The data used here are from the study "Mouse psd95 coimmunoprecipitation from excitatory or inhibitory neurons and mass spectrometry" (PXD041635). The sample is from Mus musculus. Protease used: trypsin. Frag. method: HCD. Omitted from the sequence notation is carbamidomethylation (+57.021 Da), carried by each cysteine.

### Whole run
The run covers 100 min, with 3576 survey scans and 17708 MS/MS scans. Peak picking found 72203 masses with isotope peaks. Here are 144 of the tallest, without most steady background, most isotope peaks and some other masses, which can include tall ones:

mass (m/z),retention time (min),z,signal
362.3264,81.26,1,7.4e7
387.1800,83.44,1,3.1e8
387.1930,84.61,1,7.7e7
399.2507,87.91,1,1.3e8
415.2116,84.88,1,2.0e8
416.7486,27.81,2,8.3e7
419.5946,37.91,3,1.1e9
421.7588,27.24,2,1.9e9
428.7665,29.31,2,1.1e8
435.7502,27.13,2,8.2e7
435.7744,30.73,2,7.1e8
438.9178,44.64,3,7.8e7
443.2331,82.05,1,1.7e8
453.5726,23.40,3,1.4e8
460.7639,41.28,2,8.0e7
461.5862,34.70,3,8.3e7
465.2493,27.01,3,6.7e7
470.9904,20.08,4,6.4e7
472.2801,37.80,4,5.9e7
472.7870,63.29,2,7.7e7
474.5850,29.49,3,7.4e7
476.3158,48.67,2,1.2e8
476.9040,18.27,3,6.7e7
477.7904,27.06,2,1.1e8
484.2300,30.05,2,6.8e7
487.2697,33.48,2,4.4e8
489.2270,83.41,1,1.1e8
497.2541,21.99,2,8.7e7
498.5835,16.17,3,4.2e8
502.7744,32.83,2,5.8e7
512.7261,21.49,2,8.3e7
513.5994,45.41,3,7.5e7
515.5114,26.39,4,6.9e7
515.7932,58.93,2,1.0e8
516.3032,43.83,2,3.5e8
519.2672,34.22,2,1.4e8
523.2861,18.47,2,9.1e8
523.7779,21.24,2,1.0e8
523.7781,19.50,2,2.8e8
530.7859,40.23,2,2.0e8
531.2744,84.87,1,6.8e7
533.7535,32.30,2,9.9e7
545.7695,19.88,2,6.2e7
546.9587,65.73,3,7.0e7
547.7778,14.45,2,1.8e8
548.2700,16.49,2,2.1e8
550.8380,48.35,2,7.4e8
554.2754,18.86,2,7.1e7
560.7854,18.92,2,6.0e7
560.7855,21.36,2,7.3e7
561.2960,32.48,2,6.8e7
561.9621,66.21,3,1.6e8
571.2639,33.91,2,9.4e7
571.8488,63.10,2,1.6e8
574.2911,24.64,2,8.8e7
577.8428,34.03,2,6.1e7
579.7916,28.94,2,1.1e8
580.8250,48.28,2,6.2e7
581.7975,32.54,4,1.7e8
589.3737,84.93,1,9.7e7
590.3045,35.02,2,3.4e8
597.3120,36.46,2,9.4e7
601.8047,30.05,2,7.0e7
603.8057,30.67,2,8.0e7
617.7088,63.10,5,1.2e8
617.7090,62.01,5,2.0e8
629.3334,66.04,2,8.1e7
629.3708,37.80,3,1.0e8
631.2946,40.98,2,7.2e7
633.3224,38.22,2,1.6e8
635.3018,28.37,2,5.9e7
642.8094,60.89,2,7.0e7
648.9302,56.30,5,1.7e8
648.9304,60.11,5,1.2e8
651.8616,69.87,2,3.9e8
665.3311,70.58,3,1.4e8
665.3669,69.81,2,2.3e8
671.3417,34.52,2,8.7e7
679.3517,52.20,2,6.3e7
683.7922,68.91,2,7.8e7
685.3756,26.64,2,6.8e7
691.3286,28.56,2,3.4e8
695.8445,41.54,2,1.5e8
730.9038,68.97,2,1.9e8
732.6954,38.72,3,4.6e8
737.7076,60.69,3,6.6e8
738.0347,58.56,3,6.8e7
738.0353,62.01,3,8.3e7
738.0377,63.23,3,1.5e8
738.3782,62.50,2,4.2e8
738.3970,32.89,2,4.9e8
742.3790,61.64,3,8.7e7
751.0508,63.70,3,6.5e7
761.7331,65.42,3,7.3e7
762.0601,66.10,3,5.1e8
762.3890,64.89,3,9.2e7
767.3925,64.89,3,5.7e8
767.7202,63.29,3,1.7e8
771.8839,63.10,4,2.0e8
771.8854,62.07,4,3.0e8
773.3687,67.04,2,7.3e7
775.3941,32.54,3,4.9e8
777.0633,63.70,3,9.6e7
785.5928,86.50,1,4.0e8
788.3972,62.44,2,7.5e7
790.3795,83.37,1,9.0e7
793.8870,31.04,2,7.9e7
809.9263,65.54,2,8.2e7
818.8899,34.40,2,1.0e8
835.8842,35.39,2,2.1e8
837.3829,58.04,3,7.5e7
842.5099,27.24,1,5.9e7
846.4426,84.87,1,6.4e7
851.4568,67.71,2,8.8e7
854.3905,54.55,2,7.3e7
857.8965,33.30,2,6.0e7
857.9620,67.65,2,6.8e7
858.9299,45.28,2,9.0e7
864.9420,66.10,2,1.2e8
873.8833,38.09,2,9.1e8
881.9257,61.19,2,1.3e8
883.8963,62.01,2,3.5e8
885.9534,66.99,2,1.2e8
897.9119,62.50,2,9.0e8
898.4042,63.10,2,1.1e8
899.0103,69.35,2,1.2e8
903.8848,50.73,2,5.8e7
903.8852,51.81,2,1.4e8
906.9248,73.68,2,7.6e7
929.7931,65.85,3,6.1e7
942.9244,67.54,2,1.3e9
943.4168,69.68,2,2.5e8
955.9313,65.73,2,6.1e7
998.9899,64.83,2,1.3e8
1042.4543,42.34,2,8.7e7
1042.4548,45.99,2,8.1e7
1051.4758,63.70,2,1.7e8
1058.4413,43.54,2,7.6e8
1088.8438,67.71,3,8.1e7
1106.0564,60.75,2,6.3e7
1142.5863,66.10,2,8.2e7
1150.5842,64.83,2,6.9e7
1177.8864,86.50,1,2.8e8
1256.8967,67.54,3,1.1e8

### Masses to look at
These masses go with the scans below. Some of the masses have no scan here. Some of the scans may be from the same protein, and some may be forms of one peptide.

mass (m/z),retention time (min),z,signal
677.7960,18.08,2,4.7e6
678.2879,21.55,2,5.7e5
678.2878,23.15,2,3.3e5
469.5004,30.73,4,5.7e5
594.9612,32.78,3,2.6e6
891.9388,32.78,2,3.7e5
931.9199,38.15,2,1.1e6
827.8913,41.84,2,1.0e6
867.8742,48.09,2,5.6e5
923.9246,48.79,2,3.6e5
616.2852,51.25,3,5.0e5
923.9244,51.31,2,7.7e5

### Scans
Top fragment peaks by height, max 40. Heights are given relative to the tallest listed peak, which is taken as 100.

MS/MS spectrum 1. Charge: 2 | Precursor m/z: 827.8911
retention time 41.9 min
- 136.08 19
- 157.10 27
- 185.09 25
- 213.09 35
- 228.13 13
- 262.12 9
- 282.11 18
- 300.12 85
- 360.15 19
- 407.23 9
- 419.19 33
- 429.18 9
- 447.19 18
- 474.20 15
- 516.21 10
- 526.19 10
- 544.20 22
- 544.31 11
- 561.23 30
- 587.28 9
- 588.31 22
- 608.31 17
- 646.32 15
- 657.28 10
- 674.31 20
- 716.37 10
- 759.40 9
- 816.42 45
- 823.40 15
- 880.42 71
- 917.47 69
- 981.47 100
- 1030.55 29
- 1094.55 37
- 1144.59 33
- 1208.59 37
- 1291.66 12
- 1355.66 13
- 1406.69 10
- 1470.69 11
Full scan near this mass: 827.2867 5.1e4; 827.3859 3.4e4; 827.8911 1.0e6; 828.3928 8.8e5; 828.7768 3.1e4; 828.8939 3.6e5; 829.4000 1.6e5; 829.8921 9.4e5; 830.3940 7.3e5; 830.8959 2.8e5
Shortlist:
#1 SPDFNLTGSQSNM(ox)LK | almost certain
Annotated peaks: {"a2": 157.10, "b2": 185.09, "int(PD)": 213.09, "int(NL)": 228.13, "int(FN)": 262.12, "b3-H2O": 282.11, "b3": 300.12, "int(PDF)": 360.15, "y3": 407.23, "a4": 419.19, "b4-H2O": 429.18, "b4": 447.19, "int(PDFN)": 474.20, "b5-NH3": 544.20, "y5-CH4SO": 544.31, "b5": 561.23, "int(PDFNL)": 587.28, "y5": 608.31, "a6": 646.32, "b6-NH3": 657.28, "b6": 674.31, "y7-CH4SO": 759.40, "y8-CH4SO": 816.42, "y7": 823.40, "y8": 880.42, "y9-CH4SO": 917.47, "y9": 981.47, "y10-CH4SO": 1030.55, "y10": 1094.55, "y11-CH4SO": 1144.59, "y11": 1208.59, "y12-CH4SO": 1291.66, "y12": 1355.66, "y13-CH4SO": 1406.69, "y13": 1470.69}

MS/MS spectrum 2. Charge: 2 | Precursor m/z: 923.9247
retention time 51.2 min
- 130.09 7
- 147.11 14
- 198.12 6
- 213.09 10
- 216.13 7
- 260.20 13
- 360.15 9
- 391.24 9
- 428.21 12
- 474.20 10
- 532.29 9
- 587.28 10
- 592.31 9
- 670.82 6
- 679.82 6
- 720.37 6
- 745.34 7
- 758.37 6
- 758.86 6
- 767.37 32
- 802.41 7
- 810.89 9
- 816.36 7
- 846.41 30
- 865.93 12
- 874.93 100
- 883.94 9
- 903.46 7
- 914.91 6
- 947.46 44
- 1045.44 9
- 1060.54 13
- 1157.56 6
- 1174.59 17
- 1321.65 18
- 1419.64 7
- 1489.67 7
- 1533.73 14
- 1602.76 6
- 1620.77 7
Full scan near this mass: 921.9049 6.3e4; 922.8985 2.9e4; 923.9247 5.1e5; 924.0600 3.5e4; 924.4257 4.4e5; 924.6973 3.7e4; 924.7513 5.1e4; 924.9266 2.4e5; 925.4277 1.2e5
Shortlist:
#1 KSPDFNLTGS(ph)QSNMLK | highly likely
Annotated peaks: {"y1-NH3": 130.09, "y1": 147.11, "b2-H2O": 198.12, "int(PD)": 213.09, "b2": 216.13, "y2": 260.20, "int(PDF)": 360.15, "y3": 391.24, "b4": 428.21, "int(PDFN)": 474.20, "int(PDFNL)": 587.28, "y5": 592.31, "b13-H3PO4++": 679.82, "y6": 720.37, "b14-H3PO4++": 745.34, "y14-H3PO4++": 767.37, "b7": 802.41, "y15-H3PO4++": 810.89, "y14++": 816.36, "y8-H3PO4": 846.41, "precursor-H3PO4++": 874.93, "b8": 903.46, "precursor-H2O++": 914.91, "y9-H3PO4": 947.46, "y9": 1045.44, "y10-H3PO4": 1060.54, "b11-H3PO4": 1157.56, "y11-H3PO4": 1174.59, "y12-H3PO4": 1321.65, "y12": 1419.64, "b14-H3PO4": 1489.67, "y14-H3PO4": 1533.73, "b15-H3PO4": 1602.76, "y15-H3PO4": 1620.77}

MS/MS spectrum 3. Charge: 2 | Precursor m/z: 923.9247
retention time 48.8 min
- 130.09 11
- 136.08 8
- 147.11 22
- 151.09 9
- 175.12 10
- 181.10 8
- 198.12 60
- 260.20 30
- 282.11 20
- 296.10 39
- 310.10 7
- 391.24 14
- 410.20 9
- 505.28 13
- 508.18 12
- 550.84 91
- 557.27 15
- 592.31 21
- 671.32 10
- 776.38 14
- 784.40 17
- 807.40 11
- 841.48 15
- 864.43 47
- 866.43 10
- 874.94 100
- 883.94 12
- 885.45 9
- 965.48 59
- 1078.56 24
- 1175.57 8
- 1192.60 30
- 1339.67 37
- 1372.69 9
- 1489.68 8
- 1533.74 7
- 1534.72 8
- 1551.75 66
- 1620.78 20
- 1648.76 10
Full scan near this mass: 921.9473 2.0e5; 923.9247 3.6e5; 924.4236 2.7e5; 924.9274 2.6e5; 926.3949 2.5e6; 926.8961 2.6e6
Same precursor as scan 2, but 2 min earlier. A modification may sit on another residue here, which would move the fragments between the two sites. Recurring here: scan 2's y1, y2, y3 and y5.
Shortlist:
#1 KS(ph)PDFNLTGSQSNMLK | highly likely
Annotated peaks: {"y1-NH3": 130.09, "y1": 147.11, "b2-H3PO4": 198.12, "y2": 260.20, "b2": 296.10, "y3": 391.24, "b4-H3PO4": 410.20, "y4": 505.28, "b4": 508.18, "b5-H3PO4": 557.27, "y5": 592.31, "b6-H3PO4": 671.32, "y14++": 776.38, "b7-H3PO4": 784.40, "y7": 807.40, "y8": 864.43, "precursor-H3PO4++": 874.94, "b8-H3PO4": 885.45, "y9": 965.48, "y10": 1078.56, "y11-NH3": 1175.57, "y11": 1192.60, "y12": 1339.67, "b14-H3PO4": 1489.68, "y14-H2O": 1533.74, "y14-NH3": 1534.72, "y14": 1551.75, "y15-H3PO4": 1620.78}

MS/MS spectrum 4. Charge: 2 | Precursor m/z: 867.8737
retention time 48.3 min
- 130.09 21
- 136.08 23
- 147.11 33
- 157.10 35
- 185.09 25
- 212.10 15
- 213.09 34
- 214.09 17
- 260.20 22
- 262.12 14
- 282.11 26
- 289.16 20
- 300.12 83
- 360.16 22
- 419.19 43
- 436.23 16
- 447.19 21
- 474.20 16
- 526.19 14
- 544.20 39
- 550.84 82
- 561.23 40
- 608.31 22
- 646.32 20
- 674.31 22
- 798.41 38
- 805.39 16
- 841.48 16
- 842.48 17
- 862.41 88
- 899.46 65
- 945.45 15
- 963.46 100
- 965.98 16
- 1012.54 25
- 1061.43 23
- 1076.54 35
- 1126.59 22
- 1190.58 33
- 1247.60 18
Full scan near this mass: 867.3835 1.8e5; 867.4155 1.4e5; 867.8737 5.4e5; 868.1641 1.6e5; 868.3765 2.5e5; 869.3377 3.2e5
Compared with scan 1, the neutral mass is about 79.97 Da heavier. Recurring here: scan 1's b2, b3, b4, b5, b6 and y5. Moved by the same mass: that scan's y9 to 1061.43.
Shortlist:
#1 SPDFNLTGS(ph)QSNM(ox)LK | highly likely
#2 SPDFNLTGSQS(ph)NM(ox)LK | less likely
Annotated peaks for the leading candidate: {"y1-NH3": 130.09, "y1": 147.11, "a2": 157.10, "b2": 185.09, "int(PD)": 213.09, "y2": 260.20, "int(FN)": 262.12, "b3-H2O": 282.11, "b3": 300.12, "int(PDF)": 360.16, "a4": 419.19, "b4": 447.19, "int(PDFN)": 474.20, "b5-NH3": 544.20, "b5": 561.23, "y5": 608.31, "a6": 646.32, "b6": 674.31, "y7-H3PO4": 805.39, "y8-H3PO4": 862.41, "y9-H3PO4": 963.46, "y9": 1061.43, "y10-H3PO4": 1076.54, "y11-H3PO4": 1190.58}

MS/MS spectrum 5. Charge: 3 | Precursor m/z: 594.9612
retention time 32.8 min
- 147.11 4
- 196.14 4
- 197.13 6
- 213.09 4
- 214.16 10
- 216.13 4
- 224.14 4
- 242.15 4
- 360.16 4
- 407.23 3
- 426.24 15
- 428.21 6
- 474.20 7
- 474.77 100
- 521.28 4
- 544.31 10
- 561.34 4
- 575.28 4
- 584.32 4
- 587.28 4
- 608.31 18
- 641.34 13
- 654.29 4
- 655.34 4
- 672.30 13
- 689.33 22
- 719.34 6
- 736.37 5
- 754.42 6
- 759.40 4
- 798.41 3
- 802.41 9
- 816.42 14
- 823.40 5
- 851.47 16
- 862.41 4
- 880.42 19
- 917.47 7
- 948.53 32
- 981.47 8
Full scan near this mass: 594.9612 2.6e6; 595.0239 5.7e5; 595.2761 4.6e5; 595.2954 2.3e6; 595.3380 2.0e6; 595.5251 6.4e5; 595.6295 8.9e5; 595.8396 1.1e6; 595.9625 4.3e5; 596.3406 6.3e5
Relative to scan 1, the neutral mass is about 128.09 Da heavier. Shared peaks include scan 1's y3, y5, y7, y8 and y9. Moved by the same mass: that scan's b3 to 428.21 (b4 here), b4 to 575.28 (b5 here), b5 to 689.33 (b6 here), b6 to 802.41 (b7 here).
Shortlist:
#1 KSPDFNLTGSQSNM(ox)LK | almost certain
Annotated peaks: {"y1": 147.11, "b2": 216.13, "int(PDF)": 360.16, "y3": 407.23, "b4": 428.21, "int(PDFN)": 474.20, "y4": 521.28, "y5-CH4SO": 544.31, "b5": 575.28, "int(PDFNL)": 587.28, "y5": 608.31, "b6-NH3": 672.30, "b6": 689.33, "y6-NH3": 719.34, "y6": 736.37, "y7-CH4SO": 759.40, "b7": 802.41, "y8-CH4SO": 816.42, "y7": 823.40, "y8-H2O": 862.41, "y8": 880.42, "y9-CH4SO": 917.47, "y9": 981.47}
Probable co-eluting peptide: QLPPLGPTNPR/2 at m/z 595.34, with b2 242.15, y5 584.32, y6 641.34, y7 754.42, y8 851.47, y9 948.53

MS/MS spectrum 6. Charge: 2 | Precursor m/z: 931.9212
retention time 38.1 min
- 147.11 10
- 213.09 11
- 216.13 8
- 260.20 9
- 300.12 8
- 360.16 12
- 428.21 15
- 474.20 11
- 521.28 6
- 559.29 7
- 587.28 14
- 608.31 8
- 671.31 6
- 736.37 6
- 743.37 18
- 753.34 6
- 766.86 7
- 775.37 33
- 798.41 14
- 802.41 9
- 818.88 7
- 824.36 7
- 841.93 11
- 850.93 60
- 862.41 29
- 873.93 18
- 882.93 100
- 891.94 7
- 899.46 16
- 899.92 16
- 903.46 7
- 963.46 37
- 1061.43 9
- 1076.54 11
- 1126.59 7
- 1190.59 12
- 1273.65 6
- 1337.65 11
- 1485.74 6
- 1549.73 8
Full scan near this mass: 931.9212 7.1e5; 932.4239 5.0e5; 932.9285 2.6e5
Against scan 2, this peptide measures about 15.99 Da heavier. Recurring here: scan 2's b2, b4, b7, b8, y1 and y2. Moved by the same mass, divided by the ion's charge: scan 2's y5 to 608.31, y6 to 736.37, y9 to 1061.43, y14++ to 824.36.
Shortlist:
#1 KSPDFNLTGS(ph)QSNM(ox)LK | almost certain
Annotated peaks: {"y1": 147.11, "int(PD)": 213.09, "b2": 216.13, "y2": 260.20, "int(SPD)": 300.12, "int(PDF)": 360.16, "b4": 428.21, "int(PDFN)": 474.20, "y4": 521.28, "int(PDFNL)": 587.28, "y5": 608.31, "y6": 736.37, "b14-H3PO4++": 753.34, "y14-H3PO4++": 775.37, "b7": 802.41, "y15-H3PO4++": 818.88, "y14++": 824.36, "y8-H3PO4": 862.41, "precursor-H3PO4++": 882.93, "precursor-CH4SO++": 899.92, "b8": 903.46, "y9-H3PO4": 963.46, "y9": 1061.43, "y10-H3PO4": 1076.54, "y11-H3PO4": 1190.59, "y12-H3PO4": 1337.65, "y14-H3PO4": 1549.73}

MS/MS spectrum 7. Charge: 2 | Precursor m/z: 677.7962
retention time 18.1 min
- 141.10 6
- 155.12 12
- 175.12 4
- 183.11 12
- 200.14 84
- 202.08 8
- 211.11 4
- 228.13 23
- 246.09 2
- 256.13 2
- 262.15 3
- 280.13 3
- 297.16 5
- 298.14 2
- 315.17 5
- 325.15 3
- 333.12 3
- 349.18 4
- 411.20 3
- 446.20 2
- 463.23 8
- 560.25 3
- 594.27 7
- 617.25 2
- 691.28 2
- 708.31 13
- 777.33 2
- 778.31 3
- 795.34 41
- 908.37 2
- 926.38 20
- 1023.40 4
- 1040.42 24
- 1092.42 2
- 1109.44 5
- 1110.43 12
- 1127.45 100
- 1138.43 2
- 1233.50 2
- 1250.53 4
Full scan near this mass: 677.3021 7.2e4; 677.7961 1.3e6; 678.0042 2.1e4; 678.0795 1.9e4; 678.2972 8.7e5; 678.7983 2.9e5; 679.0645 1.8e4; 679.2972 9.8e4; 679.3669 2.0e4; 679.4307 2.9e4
Shortlist:
#1 NISNMSNMNSSR | almost certain
Annotated peaks: {"y1": 175.12, "a2": 200.14, "int(SN)": 202.08, "b2-NH3": 211.11, "b2": 228.13, "int(NM)": 246.09, "y2": 262.15, "b3-H2O": 297.16, "b3-NH3": 298.14, "b3": 315.17, "int(SNM)": 333.12, "y3": 349.18, "b4-H2O": 411.20, "y4-NH3": 446.20, "y4": 463.23, "b5": 560.25, "y5": 594.27, "y6-NH3": 691.28, "y6": 708.31, "y7-H2O": 777.33, "y7-NH3": 778.31, "y7": 795.34, "y8-H2O": 908.37, "y8": 926.38, "y9-NH3": 1023.40, "y9": 1040.42, "y10-H2O": 1109.44, "y10-NH3": 1110.43, "y10": 1127.45}

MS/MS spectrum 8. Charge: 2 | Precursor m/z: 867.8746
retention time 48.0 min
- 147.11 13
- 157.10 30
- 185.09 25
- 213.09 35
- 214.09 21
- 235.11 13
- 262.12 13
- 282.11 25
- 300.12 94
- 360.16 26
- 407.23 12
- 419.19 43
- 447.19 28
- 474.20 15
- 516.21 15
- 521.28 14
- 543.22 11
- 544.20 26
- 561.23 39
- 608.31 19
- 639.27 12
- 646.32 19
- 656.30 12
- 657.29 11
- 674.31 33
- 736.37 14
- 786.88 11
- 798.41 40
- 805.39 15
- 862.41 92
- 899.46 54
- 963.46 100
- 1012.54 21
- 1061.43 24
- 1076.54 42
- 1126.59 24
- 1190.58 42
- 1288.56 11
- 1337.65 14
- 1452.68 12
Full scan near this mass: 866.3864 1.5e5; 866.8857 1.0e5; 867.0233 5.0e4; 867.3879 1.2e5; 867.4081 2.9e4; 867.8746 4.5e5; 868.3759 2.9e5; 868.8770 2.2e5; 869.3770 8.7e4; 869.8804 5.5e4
Same precursor as scan 4 and at about the same time. Recurring here: that scan's b2, b3, b4, b5, b6, y1, y5 and y9.
Shortlist:
#1 SPDFNLTGS(ph)QSNM(ox)LK | almost certain
Annotated peaks: {"y1": 147.11, "a2": 157.10, "b2": 185.09, "int(PD)": 213.09, "int(FN)": 262.12, "b3-H2O": 282.11, "b3": 300.12, "int(PDF)": 360.16, "y3": 407.23, "a4": 419.19, "b4": 447.19, "int(PDFN)": 474.20, "y4": 521.28, "b5-H2O": 543.22, "b5-NH3": 544.20, "b5": 561.23, "y5": 608.31, "a6": 646.32, "b6-H2O": 656.30, "b6-NH3": 657.29, "b6": 674.31, "y6": 736.37, "y7-H3PO4": 805.39, "y8-H3PO4": 862.41, "y9-H3PO4": 963.46, "y9": 1061.43, "y10-H3PO4": 1076.54, "y11-H3PO4": 1190.58, "y11": 1288.56, "y12-H3PO4": 1337.65, "y13-H3PO4": 1452.68}

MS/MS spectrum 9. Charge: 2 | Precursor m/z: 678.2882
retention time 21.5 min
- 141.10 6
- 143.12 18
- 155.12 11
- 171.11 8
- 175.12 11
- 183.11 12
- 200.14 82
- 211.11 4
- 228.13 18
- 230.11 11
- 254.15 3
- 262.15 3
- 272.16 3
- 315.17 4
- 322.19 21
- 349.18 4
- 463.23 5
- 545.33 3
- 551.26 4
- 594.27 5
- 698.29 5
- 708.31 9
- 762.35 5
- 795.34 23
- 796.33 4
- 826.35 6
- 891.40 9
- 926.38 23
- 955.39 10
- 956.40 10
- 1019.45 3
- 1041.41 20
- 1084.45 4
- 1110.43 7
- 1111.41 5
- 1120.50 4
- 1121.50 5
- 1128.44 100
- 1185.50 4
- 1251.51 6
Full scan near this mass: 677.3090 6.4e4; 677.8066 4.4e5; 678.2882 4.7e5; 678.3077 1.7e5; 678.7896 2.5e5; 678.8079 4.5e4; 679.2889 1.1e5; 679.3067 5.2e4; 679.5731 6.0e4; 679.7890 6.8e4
Relative to scan 7, the neutral mass is about 0.98 Da heavier. Shared peaks include scan 7's y1, y2, y3, y4, y5, y6, y7 and y8. Shifted by that mass: scan 7's y9 to 1041.41, y10 to 1128.44.
Shortlist:
#1 NISN(deam)MSNMNSSR | almost certain
Annotated peaks: {"y1": 175.12, "a2": 200.14, "b2-NH3": 211.11, "b2": 228.13, "y2": 262.15, "b3": 315.17, "y3": 349.18, "y4": 463.23, "y5": 594.27, "y6": 708.31, "y7": 795.34, "y8": 926.38, "y9": 1041.41, "y10-H2O": 1110.43, "y10-NH3": 1111.41, "y10": 1128.44}

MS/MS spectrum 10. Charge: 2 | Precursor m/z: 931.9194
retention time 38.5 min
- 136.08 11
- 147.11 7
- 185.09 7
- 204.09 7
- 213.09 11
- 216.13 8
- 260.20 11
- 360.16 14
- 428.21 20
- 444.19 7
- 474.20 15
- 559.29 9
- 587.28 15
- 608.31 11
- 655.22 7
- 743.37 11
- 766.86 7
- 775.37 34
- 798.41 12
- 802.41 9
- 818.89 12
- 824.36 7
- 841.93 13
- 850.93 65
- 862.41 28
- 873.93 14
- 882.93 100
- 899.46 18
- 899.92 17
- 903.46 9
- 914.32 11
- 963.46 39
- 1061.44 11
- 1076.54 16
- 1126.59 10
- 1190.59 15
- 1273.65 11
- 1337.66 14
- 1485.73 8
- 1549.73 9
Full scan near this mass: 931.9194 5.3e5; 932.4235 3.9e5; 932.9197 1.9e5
Same precursor as scan 6 and at about the same time. The peaks in common include that scan's b4, b7, b8, y1, y2, y5, y9 and y14++.
Shortlist:
#1 KSPDFNLTGS(ph)QSNM(ox)LK | highly likely
#2 KSPDFNLTGSQS(ph)NM(ox)LK | less likely
Annotated peaks for the leading candidate: {"y1": 147.11, "int(SP)": 185.09, "int(PD)": 213.09, "b2": 216.13, "y2": 260.20, "int(PDF)": 360.16, "b4": 428.21, "int(PDFN)": 474.20, "int(PDFNL)": 587.28, "y5": 608.31, "y14-H3PO4++": 775.37, "b7": 802.41, "y15-H3PO4++": 818.89, "y14++": 824.36, "y8-H3PO4": 862.41, "precursor-H3PO4++": 882.93, "precursor-CH4SO++": 899.92, "b8": 903.46, "y9-H3PO4": 963.46, "y9": 1061.44, "y10-H3PO4": 1076.54, "y11-H3PO4": 1190.59, "y12-H3PO4": 1337.66, "y14-H3PO4": 1549.73}

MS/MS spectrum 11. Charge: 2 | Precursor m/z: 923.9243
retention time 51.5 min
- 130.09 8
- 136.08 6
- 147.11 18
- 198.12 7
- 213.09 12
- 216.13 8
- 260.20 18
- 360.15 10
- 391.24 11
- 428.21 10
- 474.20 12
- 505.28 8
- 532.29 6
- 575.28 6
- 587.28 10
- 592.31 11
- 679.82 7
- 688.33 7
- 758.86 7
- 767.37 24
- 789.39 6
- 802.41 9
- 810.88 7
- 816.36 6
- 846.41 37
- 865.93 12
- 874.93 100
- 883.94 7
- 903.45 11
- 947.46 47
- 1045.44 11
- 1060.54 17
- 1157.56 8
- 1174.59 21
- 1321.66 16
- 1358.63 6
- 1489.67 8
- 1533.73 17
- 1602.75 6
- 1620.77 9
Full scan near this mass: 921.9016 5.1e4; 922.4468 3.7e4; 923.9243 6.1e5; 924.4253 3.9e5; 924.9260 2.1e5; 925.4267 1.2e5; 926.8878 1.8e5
Same precursor as scan 2 and at about the same time. Recurring here: scan 2's b7, b8, y1, y2, y3, y5, y9 and y14++.
Shortlist:
#1 KSPDFNLTGS(ph)QSNMLK | highly likely
Annotated peaks: {"y1-NH3": 130.09, "y1": 147.11, "b2-H2O": 198.12, "int(PD)": 213.09, "b2": 216.13, "y2": 260.20, "int(PDF)": 360.15, "y3": 391.24, "b4": 428.21, "int(PDFN)": 474.20, "y4": 505.28, "b5": 575.28, "int(PDFNL)": 587.28, "y5": 592.31, "b13-H3PO4++": 679.82, "int(PDFNLT)": 688.33, "y14-H3PO4++": 767.37, "y7-H3PO4": 789.39, "b7": 802.41, "y15-H3PO4++": 810.88, "y14++": 816.36, "y8-H3PO4": 846.41, "precursor-H3PO4++": 874.93, "b8": 903.45, "y9-H3PO4": 947.46, "y9": 1045.44, "y10-H3PO4": 1060.54, "b11-H3PO4": 1157.56, "y11-H3PO4": 1174.59, "y12-H3PO4": 1321.66, "b13-H3PO4": 1358.63, "b14-H3PO4": 1489.67, "y14-H3PO4": 1533.73, "b15-H3PO4": 1602.75, "y15-H3PO4": 1620.77}

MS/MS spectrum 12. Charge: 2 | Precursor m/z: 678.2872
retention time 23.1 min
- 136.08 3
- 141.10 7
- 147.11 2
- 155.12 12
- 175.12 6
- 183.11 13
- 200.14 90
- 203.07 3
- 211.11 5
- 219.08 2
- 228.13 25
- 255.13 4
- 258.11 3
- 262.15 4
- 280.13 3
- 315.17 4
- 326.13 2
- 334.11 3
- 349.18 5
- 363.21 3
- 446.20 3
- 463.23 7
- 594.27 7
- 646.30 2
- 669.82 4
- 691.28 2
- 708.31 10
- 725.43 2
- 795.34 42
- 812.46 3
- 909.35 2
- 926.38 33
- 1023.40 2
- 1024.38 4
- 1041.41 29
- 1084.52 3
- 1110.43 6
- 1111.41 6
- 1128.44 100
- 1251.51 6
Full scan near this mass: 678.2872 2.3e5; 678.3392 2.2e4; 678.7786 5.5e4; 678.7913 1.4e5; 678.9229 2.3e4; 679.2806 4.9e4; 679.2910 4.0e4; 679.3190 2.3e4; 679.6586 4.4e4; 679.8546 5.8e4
The same precursor as scan 9, but 2 min later. The peaks in common include that scan's y3, y4, y5, y6, y7, y8, y9 and y10.
Shortlist:
#1 NISN(deam)MSNMNSSR | almost certain
Annotated peaks: {"y1": 175.12, "a2": 200.14, "int(SN(deam))": 203.07, "b2-NH3": 211.11, "int(MS)": 219.08, "b2": 228.13, "y2": 262.15, "b3": 315.17, "int(SN(deam)M)": 334.11, "y3": 349.18, "y4-NH3": 446.20, "y4": 463.23, "y5": 594.27, "y6-NH3": 691.28, "y6": 708.31, "y7": 795.34, "y8-NH3": 909.35, "y8": 926.38, "y9-H2O": 1023.40, "y9-NH3": 1024.38, "y9": 1041.41, "y10-H2O": 1110.43, "y10-NH3": 1111.41, "y10": 1128.44}

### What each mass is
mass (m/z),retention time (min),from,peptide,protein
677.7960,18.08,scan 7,NISNMSNMNSSR,Grin2a
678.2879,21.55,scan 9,NISN(deam)MSNMNSSR,Grin2a
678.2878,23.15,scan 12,NISN(deam)MSNMNSSR,Grin2a
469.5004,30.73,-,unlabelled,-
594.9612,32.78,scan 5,KSPDFNLTGSQSNM(ox)LK,Grin2a
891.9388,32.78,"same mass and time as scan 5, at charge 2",KSPDFNLTGSQSNM(ox)LK,Grin2a
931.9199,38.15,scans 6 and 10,KSPDFNLTGS(ph)QSNM(ox)LK,Grin2a
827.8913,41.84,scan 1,SPDFNLTGSQSNM(ox)LK,Grin2a
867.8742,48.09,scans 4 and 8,SPDFNLTGS(ph)QSNM(ox)LK,Grin2a
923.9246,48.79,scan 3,KS(ph)PDFNLTGSQSNMLK,Grin2a
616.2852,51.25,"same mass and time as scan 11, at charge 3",KSPDFNLTGS(ph)QSNMLK,Grin2a
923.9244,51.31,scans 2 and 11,KSPDFNLTGS(ph)QSNMLK,Grin2a

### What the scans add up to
- Scans 1, 2, 3, 4, 5, 6, 7, 8, 9, 10, 11 and 12: 3 peptides of Glutamate receptor ionotropic, NMDA 2A (Grin2a, P35436). These scans cover residues 881-896 and 903-914 of its 1464 residues.